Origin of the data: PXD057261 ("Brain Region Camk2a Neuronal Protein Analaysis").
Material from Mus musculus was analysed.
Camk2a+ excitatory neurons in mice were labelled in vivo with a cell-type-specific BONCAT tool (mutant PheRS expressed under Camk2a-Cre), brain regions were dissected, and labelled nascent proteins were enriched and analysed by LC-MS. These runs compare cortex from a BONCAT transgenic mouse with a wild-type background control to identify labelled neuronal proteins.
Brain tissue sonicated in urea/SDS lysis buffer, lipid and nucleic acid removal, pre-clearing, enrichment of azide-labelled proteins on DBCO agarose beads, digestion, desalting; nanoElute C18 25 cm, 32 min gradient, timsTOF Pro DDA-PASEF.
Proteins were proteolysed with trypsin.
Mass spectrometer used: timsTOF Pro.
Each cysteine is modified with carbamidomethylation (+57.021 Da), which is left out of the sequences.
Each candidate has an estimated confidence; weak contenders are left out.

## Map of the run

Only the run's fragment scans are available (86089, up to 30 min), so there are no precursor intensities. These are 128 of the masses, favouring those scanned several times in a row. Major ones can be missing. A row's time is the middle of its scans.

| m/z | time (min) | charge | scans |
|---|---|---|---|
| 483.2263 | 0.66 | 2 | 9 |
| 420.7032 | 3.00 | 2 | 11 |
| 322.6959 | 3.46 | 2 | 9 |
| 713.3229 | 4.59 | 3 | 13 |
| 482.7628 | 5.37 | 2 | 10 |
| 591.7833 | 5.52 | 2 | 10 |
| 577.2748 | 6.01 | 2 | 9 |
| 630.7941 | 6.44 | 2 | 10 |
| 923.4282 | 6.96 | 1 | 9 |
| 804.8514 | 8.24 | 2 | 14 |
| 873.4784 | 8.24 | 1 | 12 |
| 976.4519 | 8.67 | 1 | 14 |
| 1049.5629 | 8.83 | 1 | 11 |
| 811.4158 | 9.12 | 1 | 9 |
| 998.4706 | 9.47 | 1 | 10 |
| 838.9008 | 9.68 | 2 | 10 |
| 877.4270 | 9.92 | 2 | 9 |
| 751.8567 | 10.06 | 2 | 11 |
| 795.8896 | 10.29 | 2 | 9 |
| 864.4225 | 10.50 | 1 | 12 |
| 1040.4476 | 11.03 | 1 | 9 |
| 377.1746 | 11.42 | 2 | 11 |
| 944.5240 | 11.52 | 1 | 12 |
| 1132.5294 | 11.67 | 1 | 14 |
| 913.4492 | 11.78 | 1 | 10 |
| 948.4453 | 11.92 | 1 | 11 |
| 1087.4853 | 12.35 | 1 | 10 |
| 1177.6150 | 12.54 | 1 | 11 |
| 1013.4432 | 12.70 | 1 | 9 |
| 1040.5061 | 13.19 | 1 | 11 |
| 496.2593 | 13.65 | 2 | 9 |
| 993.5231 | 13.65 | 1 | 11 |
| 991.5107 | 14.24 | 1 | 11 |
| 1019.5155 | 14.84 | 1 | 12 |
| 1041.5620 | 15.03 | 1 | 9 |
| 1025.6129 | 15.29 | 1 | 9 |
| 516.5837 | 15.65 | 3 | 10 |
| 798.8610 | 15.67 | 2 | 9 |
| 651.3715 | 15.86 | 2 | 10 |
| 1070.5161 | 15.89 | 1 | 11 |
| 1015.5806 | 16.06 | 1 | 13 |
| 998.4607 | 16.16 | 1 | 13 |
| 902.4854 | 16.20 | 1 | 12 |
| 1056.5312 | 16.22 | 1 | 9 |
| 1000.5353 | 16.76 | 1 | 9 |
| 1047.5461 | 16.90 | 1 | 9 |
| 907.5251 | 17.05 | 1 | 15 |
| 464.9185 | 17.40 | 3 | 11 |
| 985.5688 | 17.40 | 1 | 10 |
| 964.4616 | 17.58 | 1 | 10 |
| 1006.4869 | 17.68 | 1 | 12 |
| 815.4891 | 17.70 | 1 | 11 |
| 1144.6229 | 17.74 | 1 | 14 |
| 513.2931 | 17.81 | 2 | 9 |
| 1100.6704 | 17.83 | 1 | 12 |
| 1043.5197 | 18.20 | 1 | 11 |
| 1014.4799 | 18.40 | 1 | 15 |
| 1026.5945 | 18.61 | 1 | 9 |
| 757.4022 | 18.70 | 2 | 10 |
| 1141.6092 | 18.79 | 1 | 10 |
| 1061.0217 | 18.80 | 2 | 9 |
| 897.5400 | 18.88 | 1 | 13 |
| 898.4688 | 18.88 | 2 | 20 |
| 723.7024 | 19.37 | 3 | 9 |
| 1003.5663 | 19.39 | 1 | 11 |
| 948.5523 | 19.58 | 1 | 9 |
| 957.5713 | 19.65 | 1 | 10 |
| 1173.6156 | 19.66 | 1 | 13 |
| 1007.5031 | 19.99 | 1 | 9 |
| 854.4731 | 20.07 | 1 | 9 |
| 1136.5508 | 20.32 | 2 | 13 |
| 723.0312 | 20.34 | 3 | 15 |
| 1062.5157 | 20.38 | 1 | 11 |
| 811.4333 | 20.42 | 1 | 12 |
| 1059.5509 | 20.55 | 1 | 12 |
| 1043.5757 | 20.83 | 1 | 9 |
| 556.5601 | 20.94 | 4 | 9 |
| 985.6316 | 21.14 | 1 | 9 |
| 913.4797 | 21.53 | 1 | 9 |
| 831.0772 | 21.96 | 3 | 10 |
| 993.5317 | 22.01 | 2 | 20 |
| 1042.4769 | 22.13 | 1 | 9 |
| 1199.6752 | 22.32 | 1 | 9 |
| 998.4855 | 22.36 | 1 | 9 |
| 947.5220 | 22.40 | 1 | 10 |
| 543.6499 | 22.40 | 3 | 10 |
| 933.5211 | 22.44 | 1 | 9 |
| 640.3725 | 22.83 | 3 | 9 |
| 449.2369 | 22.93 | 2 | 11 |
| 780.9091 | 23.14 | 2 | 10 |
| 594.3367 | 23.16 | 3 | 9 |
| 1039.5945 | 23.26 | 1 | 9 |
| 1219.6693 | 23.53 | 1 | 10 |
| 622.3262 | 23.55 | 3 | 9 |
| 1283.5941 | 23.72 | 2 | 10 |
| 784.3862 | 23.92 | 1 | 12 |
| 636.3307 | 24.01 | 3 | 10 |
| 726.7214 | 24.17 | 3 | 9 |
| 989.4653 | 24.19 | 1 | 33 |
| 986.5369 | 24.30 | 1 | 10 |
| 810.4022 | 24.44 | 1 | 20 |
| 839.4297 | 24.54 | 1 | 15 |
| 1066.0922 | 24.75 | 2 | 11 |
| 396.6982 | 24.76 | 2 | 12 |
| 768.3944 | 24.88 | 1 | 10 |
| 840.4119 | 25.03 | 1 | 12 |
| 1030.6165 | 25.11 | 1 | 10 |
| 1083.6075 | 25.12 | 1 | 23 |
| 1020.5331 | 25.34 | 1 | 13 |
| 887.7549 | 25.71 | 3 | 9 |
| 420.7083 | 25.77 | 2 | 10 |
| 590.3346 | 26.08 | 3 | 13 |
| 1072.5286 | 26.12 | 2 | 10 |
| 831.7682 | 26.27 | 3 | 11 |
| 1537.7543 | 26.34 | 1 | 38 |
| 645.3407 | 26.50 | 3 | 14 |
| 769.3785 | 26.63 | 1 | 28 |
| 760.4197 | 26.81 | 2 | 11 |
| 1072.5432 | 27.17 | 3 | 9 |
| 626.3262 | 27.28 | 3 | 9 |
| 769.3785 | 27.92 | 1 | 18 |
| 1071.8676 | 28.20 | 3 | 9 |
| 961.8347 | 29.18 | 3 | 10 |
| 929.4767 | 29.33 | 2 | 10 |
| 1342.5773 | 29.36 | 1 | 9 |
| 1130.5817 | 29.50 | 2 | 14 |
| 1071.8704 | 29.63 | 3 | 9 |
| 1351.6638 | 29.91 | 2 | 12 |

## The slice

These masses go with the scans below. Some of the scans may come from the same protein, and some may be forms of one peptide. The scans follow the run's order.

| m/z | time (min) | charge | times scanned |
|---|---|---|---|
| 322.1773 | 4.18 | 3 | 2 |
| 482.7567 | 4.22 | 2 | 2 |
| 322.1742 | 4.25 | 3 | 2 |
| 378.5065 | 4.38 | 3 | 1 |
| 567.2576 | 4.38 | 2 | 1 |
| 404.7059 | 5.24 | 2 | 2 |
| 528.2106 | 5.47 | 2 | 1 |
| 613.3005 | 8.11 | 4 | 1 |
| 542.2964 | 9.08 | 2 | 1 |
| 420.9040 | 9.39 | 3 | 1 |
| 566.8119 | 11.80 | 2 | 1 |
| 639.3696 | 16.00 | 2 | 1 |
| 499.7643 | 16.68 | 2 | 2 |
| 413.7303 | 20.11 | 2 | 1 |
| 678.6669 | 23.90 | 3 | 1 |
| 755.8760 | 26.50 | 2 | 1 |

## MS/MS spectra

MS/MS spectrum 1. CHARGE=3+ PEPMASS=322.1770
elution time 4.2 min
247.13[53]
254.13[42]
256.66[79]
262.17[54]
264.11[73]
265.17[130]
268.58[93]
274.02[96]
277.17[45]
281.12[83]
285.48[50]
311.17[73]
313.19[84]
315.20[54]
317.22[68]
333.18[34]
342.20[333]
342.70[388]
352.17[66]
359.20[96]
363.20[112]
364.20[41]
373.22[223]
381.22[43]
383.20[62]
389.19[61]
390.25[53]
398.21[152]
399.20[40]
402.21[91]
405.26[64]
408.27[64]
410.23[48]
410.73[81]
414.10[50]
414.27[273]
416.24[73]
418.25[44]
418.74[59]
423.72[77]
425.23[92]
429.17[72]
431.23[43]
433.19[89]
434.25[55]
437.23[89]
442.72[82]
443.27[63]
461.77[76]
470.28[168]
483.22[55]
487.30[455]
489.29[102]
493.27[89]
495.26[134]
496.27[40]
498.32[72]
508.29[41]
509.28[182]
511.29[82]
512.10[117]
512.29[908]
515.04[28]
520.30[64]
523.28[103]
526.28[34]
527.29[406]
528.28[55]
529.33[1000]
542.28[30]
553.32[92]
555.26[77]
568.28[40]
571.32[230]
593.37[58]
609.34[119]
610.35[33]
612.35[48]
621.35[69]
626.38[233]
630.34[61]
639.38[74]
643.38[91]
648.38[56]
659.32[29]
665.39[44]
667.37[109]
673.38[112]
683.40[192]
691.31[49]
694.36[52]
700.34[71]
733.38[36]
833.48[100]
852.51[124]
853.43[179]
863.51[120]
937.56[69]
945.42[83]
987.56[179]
Identified fragments:
- 529.33: y4
- 265.17: y4++
- 626.38: y5
- 683.40: y6
- 342.20: y6++
- 410.73: y7++
- 512.29: y4-NH3
- 609.34: y5-NH3
- 665.39: y6-H2O
- 402.21: y7-NH3++
- 264.11: b3-H2O
Ranked matches:
  GSHGPPTRR (0.90)
From: Rabphilin-3A (Rph3a, P47708)

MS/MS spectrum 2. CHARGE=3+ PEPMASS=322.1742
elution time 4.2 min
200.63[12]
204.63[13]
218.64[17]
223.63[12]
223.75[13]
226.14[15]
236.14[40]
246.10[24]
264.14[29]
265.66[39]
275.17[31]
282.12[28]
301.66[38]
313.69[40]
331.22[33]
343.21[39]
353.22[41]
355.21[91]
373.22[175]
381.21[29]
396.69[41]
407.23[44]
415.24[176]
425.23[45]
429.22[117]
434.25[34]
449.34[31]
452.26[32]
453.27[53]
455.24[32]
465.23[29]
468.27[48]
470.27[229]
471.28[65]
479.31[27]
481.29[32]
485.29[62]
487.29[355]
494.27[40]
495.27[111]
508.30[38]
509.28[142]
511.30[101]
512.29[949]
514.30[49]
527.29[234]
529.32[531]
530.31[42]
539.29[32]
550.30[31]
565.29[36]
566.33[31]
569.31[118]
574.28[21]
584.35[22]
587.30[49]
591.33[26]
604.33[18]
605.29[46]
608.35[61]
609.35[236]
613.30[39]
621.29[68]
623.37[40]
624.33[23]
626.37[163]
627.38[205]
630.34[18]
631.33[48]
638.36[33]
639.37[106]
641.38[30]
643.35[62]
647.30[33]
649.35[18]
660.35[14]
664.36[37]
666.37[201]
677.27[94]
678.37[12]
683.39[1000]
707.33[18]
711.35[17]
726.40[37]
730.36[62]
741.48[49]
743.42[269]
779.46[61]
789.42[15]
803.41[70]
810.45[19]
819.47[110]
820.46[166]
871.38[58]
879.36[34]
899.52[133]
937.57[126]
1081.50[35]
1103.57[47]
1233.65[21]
The same precursor as scan 1 and at about the same time. The peaks in common include scan 1's y4, y5 and y6.
Identified fragments:
- 331.22: y2
- 529.32: y4
- 626.37: y5
- 313.69: y5++
- 683.39: y6
- 820.46: y7
- 282.12: b3
- 415.24: y3-NH3
- 512.29: y4-NH3
- 608.35: y5-H2O
- 609.35: y5-NH3
- 666.37: y6-NH3
- 803.41: y7-NH3
- 355.21: internal PTR
- 452.26: internal PPTR
Ranked matches:
  GSHGPPTRR (0.99)
From: Rabphilin-3A (Rph3a, P47708)

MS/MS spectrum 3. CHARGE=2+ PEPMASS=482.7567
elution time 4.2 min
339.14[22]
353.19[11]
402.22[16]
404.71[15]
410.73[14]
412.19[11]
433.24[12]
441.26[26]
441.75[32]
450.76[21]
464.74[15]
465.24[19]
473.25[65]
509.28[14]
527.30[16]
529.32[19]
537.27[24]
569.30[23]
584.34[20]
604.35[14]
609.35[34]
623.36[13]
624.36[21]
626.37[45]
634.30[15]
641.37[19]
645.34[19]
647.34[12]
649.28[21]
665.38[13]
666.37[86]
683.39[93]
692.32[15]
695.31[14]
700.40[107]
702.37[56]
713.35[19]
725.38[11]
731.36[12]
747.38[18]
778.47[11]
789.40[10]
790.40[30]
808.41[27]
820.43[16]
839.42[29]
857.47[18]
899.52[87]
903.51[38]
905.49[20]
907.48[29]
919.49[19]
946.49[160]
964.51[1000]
The same neutral mass as scan 2, in a different charge state and at about the same time. Shared peaks include scan 2's y4, y5 and y6.
Identified fragments:
- 529.32: y4
- 626.37: y5
- 683.39: y6
- 410.73: y7++
- 907.48: y8
- 339.14: b4
- 634.30: b7
- 790.40: b8
- 609.35: y5-NH3
- 665.38: y6-H2O
- 666.37: y6-NH3
- 402.22: y7-NH3++
- 964.51: p
Ranked matches:
  GSHGPPTRR (0.99)
From: Rabphilin-3A (Rph3a, P47708)

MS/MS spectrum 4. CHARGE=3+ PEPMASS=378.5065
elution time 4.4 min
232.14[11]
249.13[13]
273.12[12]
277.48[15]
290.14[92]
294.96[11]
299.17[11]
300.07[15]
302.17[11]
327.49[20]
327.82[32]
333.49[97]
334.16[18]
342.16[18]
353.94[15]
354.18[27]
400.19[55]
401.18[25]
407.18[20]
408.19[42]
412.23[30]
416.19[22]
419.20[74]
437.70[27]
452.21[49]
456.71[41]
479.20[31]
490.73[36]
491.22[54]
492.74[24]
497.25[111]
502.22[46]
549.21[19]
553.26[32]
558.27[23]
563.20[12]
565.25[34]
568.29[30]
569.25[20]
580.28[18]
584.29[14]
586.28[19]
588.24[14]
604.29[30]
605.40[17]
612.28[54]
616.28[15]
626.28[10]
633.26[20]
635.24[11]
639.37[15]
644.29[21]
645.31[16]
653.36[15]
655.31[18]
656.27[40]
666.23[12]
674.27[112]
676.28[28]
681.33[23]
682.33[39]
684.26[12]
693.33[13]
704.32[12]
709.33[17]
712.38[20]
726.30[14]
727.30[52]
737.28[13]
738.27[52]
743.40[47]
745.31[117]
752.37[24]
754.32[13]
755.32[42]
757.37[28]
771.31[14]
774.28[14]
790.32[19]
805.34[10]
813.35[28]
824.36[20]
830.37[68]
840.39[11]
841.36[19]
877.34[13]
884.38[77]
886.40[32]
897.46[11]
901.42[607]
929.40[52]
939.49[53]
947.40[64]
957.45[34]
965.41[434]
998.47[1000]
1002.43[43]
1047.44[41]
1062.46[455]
Identified fragments:
- 290.14: y2
- 738.27: y6
- 965.41: y8
- 1062.46: y9
- 568.29: b6
- 273.12: y2-NH3
- 401.18: y3-H2O
- 674.27: y6-CH4SO
- 830.37: y7-CH4SO
- 877.34: y7-NH3
- 901.42: y8-CH4SO
- 947.40: y8-H2O
- 998.47: y9-CH4SO
- 400.19: internal ARGD
- 497.25: internal PARGD
- 644.29: internal PARGDM[+15.9949]
Ranked matches:
  APARGDM[+15.9949]EDR (0.90)
From: Rabphilin-3A (Rph3a, P47708)

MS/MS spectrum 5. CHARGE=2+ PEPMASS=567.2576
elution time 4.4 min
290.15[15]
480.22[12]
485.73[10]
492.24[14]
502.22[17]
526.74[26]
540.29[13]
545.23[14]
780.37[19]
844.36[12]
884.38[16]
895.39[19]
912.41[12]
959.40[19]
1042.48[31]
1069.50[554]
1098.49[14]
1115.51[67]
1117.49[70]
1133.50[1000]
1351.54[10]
Identified fragments:
- 290.15: y2
- 844.36: b8
- 959.40: b9
- 780.37: b8-CH4SO
- 895.39: b9-CH4SO
- 1133.50: p
Ranked matches:
  APARGDM[+15.9949]EDR (0.60)
From: Rabphilin-3A (Rph3a, P47708), if the peptide is right

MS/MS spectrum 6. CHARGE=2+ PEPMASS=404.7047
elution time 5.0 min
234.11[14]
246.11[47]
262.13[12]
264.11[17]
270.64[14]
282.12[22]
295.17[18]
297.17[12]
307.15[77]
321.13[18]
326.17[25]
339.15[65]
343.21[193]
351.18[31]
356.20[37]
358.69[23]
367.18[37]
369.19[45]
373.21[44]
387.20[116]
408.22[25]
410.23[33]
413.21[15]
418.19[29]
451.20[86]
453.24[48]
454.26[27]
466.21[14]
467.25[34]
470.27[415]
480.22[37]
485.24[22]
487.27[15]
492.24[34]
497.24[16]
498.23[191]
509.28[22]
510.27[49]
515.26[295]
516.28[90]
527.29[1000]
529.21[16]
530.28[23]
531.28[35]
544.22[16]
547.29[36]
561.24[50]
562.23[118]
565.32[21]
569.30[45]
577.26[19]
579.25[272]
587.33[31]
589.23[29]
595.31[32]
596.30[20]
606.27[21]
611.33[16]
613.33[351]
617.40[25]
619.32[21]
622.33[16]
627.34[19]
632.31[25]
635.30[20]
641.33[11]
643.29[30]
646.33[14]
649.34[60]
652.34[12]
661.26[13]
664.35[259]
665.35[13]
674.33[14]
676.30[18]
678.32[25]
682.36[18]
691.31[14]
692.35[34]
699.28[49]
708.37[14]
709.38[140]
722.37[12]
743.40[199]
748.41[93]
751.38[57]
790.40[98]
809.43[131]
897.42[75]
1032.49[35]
Relative to scan 3, the neutral mass is about 156.10 Da lighter. Recurring here: that scan's b4. Moved by the same mass: that scan's y5 to 470.27 (y4 here), y6 to 527.29 (y5 here), y8 to 751.38 (y7 here).
Identified fragments:
- 470.27: y4
- 527.29: y5
- 664.35: y6
- 751.38: y7
- 339.15: b4
- 356.20: y3-NH3
- 509.28: y5-H2O
- 510.27: y5-NH3
- 264.11: b3-H2O
- 321.13: b4-H2O
Ranked matches:
  GSHGPPTR (0.99)
From: Rabphilin-3A (Rph3a, P47708)

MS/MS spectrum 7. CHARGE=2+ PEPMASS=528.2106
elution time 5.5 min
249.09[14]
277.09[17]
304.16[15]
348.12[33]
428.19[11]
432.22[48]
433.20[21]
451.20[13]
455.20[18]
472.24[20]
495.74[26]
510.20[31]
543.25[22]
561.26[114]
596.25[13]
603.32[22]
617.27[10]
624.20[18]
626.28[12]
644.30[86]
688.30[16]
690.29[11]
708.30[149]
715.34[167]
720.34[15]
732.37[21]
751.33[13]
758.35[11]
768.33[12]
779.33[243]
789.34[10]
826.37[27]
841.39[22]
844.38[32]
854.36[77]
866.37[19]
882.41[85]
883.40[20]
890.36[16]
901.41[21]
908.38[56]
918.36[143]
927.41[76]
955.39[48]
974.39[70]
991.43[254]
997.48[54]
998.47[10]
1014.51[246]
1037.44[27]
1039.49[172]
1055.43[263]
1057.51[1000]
Identified fragments:
- 304.16: y2
- 432.22: y3
- 561.26: y4
- 708.30: y5
- 779.33: y6
- 908.38: y7
- 277.09: b2
- 348.12: b3
- 624.20: b5
- 543.25: y4-H2O
- 644.30: y5-CH4SO
- 690.29: y5-H2O
- 715.34: y6-CH4SO
- 844.38: y7-CH4SO
- 249.09: a2
Ranked matches:
  M[+15.9949]EAM[+15.9949]EQER (0.99)
From: Rabphilin-3A (Rph3a, P47708)

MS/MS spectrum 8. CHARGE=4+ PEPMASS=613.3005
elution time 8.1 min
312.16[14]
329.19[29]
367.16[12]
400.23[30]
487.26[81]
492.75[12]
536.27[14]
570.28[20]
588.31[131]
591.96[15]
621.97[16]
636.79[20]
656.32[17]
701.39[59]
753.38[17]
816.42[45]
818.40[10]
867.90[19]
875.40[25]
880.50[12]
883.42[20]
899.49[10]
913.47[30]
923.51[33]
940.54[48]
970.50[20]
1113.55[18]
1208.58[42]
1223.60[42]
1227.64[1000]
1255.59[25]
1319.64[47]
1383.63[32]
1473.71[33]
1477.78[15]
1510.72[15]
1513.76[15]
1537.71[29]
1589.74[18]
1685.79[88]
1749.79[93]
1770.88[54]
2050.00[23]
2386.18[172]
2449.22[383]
Identified fragments:
- 329.19: y3
- 400.23: y4
- 487.26: y5
- 588.31: y6
- 701.39: y7
- 816.42: y8
- 913.47: y9
- 970.50: y10
- 1477.78: y15
- 570.28: y21++++
- 1383.63: b12
- 1537.71: b14
- 1749.79: b16
- 875.40: b16++
- 312.16: y3-NH3
- 1319.64: b12-CH4SO
- 1473.71: b14-CH4SO
- 1685.79: b16-CH4SO
Ranked matches:
  GDM[+15.9949]EDRRPPGQKPGPDLTSAPGR (0.90)
From: Rabphilin-3A (Rph3a, P47708)

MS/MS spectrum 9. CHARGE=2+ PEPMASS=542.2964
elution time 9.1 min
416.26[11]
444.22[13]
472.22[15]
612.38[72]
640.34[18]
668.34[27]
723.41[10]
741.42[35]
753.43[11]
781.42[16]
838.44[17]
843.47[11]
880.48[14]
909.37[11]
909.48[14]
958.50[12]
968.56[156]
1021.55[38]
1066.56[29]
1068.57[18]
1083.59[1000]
Identified fragments:
- 416.26: y4
- 612.38: y6
- 741.42: y7
- 968.56: y9
- 472.22: b4
- 668.34: b6
- 781.42: b7
- 838.44: b8
- 909.48: b9
- 723.41: y7-H2O
- 444.22: a4
- 640.34: a6
- 753.43: a7
- 1083.59: p
Ranked matches:
  DAREPVIGAR (0.99)
From: Chitinase domain-containing protein 1 (Chid1, Q922Q9)

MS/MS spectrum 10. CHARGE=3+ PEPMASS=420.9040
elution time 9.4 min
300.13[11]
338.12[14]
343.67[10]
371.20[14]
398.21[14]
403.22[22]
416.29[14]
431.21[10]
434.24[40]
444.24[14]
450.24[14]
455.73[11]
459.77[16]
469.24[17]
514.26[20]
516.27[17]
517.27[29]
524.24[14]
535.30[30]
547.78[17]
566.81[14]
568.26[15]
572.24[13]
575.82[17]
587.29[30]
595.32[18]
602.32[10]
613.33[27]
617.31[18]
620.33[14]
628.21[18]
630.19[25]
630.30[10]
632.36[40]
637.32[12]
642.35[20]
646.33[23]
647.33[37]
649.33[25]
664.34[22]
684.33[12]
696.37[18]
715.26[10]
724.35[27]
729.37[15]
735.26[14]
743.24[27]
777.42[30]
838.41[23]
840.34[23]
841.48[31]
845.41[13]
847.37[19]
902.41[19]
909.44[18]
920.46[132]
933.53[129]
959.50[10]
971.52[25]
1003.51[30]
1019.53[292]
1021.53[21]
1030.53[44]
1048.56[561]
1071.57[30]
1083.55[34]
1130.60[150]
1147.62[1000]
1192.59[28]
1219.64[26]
Identified fragments:
- 535.30: y4
- 664.34: y5
- 933.53: y7
- 1048.56: y8
- 1147.62: y9
- 646.33: y5-H2O
- 516.27: y8-NH3++
- 1130.60: y9-NH3
- 514.26: internal DRLE
Ranked matches:
  LVDRLETMRK (0.90)
From: Rabphilin-3A (Rph3a, P47708)

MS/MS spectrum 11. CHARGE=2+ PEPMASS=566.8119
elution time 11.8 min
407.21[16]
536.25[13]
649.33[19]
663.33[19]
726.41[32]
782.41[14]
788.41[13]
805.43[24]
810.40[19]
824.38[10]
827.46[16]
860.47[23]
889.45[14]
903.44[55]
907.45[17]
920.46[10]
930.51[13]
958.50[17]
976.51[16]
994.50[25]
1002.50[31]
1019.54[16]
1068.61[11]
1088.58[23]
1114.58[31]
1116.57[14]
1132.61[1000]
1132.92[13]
Compared with scan 10, this peptide measures about 128.08 Da lighter. Moved by the same mass: scan 10's y5 to 536.25 (y4 here), y7 to 805.43 (y6 here), y8 to 920.46 (y7 here).
Identified fragments:
- 407.21: y3
- 536.25: y4
- 649.33: y5
- 805.43: y6
- 920.46: y7
- 726.41: b6
- 827.46: b7
- 958.50: b8
- 788.41: y6-NH3
- 903.44: y7-NH3
- 1002.50: y8-NH3
- 930.51: a8
- 1132.61: p
Ranked matches:
  LVDRLETMR (0.99)
From: Rabphilin-3A (Rph3a, P47708)

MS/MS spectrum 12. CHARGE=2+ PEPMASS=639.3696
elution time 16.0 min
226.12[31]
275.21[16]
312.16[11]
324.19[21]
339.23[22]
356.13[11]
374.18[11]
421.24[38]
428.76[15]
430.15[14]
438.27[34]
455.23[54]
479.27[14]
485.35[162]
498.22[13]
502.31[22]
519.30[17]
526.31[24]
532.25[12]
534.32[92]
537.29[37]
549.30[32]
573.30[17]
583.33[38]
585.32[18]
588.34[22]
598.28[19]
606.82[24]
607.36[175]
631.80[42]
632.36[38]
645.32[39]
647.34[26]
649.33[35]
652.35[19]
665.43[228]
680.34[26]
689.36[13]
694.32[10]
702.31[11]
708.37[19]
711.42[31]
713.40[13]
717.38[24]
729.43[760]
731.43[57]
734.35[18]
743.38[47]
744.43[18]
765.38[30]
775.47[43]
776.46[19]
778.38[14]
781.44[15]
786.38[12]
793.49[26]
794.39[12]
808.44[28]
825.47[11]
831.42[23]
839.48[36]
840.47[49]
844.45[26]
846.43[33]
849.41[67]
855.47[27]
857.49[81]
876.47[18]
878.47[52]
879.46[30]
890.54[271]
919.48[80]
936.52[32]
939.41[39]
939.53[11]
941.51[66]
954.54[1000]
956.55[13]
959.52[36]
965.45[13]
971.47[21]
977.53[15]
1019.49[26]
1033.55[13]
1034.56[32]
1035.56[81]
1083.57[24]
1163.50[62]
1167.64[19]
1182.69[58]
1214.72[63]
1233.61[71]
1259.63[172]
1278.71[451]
Identified fragments:
- 275.21: y2
- 485.35: y4
- 729.43: y6
- 857.49: y7
- 954.54: y8
- 534.32: y9++
- 324.19: b3
- 549.30: b5
- 665.43: y6-CH4SO
- 793.49: y7-CH4SO
- 840.47: y7-NH3
- 890.54: y8-CH4SO
- 939.53: b9-CH4SO
- 438.27: internal VLPQ
- 455.23: internal PM[+15.9949]PI
- 583.33: internal PM[+15.9949]PIK
- 680.34: internal PQPM[+15.9949]PI
Ranked matches:
  [-17.0265]-QVLPQPM[+15.9949]PIKK (0.99)
From: Rabphilin-3A (Rph3a, P47708)

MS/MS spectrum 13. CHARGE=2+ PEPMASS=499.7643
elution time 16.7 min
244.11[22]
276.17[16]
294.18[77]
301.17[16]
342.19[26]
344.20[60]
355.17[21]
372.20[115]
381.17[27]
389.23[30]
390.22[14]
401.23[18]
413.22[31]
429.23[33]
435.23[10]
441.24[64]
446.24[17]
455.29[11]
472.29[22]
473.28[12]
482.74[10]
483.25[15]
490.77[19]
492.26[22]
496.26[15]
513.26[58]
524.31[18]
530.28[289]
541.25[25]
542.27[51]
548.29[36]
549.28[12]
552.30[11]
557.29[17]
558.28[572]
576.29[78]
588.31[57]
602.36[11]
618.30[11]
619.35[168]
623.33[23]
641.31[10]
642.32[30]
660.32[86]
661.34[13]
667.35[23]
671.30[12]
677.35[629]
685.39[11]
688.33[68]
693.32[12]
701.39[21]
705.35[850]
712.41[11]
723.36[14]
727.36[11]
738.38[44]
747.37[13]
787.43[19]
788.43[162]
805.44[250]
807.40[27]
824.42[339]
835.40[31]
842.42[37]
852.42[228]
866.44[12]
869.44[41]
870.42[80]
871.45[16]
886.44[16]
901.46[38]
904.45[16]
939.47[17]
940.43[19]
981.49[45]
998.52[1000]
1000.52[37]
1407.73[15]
Identified fragments:
- 294.18: y2
- 441.24: y3
- 842.42: y7
- 301.17: b3
- 372.20: b4
- 558.28: b5
- 705.35: b6
- 852.42: b7
- 276.17: y2-H2O
- 824.42: y7-H2O
- 355.17: b4-NH3
- 541.25: b5-NH3
- 688.33: b6-NH3
- 835.40: b7-NH3
- 344.20: a4
- 530.28: a5
- 677.35: a6
- 998.52: p
Ranked matches:
  RSGAWFFK (0.99)
From: Rabphilin-3A (Rph3a, P47708)
Apparently also in the isolation window: GHWFLSPR (2+), giving b3 381.17, y4 472.29, y5 619.35, y6 805.44

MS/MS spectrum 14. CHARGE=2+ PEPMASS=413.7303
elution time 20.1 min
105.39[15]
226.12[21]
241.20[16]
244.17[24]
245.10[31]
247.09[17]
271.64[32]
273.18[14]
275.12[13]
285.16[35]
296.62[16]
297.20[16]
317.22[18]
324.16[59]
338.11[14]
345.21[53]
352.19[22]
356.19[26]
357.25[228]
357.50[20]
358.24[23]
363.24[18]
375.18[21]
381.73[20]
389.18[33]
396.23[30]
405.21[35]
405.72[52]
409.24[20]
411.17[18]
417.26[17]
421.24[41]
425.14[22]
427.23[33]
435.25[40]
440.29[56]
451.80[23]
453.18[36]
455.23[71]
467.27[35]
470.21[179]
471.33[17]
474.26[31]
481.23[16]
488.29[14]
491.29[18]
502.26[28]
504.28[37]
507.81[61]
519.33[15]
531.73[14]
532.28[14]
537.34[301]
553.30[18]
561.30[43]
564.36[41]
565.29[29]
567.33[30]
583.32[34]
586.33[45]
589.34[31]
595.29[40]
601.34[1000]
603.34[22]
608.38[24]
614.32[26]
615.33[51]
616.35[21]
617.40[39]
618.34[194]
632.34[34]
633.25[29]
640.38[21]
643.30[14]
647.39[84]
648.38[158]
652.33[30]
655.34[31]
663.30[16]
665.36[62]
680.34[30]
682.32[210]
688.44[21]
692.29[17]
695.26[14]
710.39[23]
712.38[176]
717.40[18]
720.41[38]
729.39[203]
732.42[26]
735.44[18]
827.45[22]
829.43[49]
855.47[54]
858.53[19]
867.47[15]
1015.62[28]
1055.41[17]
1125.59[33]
Identified fragments:
- 357.25: y3
- 504.28: y4
- 601.34: y5
- 729.39: y6
- 226.12: b2
- 470.21: b4
- 680.34: b6
- 537.34: y5-CH4SO
- 712.38: y6-NH3
- 453.18: b4-NH3
- 381.73: p-CH4SO++
- 405.21: p-NH3++
- 455.23: internal PM[+15.9949]PI
Ranked matches:
  PQPM[+15.9949]PIK (0.85)
  PQP[+15.9949]MPIK (0.10)
The doubt is over which residue is modified.
From: Rabphilin-3A (Rph3a, P47708)

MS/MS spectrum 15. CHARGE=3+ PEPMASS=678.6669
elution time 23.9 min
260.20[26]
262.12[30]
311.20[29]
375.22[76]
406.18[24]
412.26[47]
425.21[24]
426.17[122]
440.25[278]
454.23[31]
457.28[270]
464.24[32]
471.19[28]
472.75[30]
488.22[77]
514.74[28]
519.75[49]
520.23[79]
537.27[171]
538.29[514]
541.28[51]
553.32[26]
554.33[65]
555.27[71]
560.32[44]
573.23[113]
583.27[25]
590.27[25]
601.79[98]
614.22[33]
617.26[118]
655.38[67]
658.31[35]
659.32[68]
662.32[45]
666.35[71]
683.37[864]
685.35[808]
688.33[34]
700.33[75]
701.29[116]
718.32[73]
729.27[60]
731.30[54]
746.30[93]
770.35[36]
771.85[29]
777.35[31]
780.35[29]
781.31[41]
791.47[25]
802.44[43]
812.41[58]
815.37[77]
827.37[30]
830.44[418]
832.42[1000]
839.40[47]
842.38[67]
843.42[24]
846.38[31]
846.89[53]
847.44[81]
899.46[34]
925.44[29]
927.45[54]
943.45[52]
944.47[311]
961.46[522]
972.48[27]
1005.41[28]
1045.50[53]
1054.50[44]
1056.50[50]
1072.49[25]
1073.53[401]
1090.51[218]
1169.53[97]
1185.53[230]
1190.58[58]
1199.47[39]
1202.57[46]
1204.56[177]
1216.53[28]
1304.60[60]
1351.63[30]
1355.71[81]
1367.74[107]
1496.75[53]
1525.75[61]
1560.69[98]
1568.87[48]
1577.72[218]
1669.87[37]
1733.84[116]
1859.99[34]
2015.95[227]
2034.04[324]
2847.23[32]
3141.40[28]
Identified fragments:
- 260.20: y2
- 375.22: y3
- 538.29: y4
- 685.35: y5
- 832.42: y6
- 961.46: y7
- 1090.51: y8
- 1204.56: y9
- 1351.63: y10
- 1577.72: y12
- 846.38: y13++
- 457.28: b4
- 554.33: b5
- 683.37: b6
- 830.44: b7
- 944.47: b8
- 472.75: b8++
- 1073.53: b9
- 537.27: b9++
- 1202.57: b10
- 601.79: b10++
- 943.45: y7-H2O
- 1072.49: y8-H2O
- 1560.69: y12-NH3
- 780.35: y12-H2O++
- 440.25: b4-NH3
- 666.35: b6-NH3
- 927.45: b8-NH3
- 1056.50: b9-NH3
- 1185.53: b10-NH3
- 655.38: a6
- 802.44: a7
- 262.12: internal FN
- 426.17: internal FYD
- 454.23: internal LNPE
- 488.22: internal NPEF
- 573.23: internal FFYD
- 617.26: internal PEFNE
- 746.30: internal PEFNEE
- 846.89: y13++ iso1
Ranked matches:
  KTLNPEFNEEFFYDIK (0.99)
From: Rabphilin-3A (Rph3a, P47708)

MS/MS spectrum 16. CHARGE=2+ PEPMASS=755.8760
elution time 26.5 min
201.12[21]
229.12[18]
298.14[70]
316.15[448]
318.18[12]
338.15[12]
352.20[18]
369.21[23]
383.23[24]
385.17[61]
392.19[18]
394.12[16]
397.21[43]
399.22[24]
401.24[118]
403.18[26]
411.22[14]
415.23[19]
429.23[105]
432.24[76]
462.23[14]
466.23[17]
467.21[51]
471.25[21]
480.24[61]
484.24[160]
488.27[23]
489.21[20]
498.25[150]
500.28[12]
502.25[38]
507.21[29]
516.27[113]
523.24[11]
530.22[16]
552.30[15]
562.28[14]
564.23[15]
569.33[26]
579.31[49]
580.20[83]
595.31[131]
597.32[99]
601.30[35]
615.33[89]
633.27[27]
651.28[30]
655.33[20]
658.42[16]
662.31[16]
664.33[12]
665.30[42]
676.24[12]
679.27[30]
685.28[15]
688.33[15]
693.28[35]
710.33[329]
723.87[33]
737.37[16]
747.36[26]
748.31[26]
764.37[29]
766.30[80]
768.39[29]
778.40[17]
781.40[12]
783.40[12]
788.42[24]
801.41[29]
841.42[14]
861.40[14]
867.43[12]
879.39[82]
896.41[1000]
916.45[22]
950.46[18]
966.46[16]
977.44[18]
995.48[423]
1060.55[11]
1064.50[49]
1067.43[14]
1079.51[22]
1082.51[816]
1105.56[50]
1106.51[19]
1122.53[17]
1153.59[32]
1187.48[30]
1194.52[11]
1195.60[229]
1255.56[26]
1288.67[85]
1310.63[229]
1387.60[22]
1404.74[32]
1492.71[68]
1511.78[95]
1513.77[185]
Identified fragments:
- 432.24: y4
- 595.31: y5
- 710.33: y6
- 896.41: y7
- 995.48: y8
- 1082.51: y9
- 1195.60: y10
- 1310.63: y11
- 316.15: b3
- 429.23: b4
- 516.27: b5
- 615.33: b6
- 801.41: b7
- 916.45: b8
- 1079.51: b9
- 1194.52: b10
- 879.39: y7-NH3
- 1064.50: y9-H2O
- 298.14: b3-H2O
- 411.22: b4-H2O
- 597.32: b6-H2O
- 783.40: b7-H2O
- 401.24: a4
- 747.36: p-NH3++
- 229.12: internal LD
- 394.12: internal DYD
- 507.21: internal DYDI
- 580.20: internal WDYD
Ranked matches:
  SLDISVWDYDIGK (0.99)
From: Rabphilin-3A (Rph3a, P47708)

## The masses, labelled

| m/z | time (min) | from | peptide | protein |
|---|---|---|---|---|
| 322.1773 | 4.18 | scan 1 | GSHGPPTRR | Rph3a |
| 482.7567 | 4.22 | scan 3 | GSHGPPTRR | Rph3a |
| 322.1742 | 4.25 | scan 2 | GSHGPPTRR | Rph3a |
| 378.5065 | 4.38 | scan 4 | APARGDM[+15.9949]EDR | Rph3a |
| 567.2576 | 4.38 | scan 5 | APARGDM[+15.9949]EDR (uncertain) | Rph3a, if the peptide is right |
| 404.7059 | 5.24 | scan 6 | GSHGPPTR | Rph3a |
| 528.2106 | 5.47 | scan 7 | M[+15.9949]EAM[+15.9949]EQER | Rph3a |
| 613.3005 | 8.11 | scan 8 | GDM[+15.9949]EDRRPPGQKPGPDLTSAPGR | Rph3a |
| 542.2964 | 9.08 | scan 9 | DAREPVIGAR | Chid1 |
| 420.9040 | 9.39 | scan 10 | LVDRLETMRK | Rph3a |
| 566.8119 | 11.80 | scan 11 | LVDRLETMR | Rph3a |
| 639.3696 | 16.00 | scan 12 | [-17.0265]-QVLPQPM[+15.9949]PIKK | Rph3a |
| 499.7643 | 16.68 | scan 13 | RSGAWFFK | Rph3a |
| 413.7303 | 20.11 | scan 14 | PQPM[+15.9949]PIK (site uncertain) | Rph3a |
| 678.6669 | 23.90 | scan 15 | KTLNPEFNEEFFYDIK | Rph3a |
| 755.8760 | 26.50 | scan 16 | SLDISVWDYDIGK | Rph3a |

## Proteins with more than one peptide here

- Scans 1, 2, 3, 4, 6, 7, 8, 10, 11, 12, 13, 14, 15 and 16: 12 peptides of Rabphilin-3A (Rph3a, P47708). These scans cover residues 64-71, 75-84, 149-156, 161-171, 197-232, 598-613 and 621-633 of its 681 residues. Scan 5 may belong here too.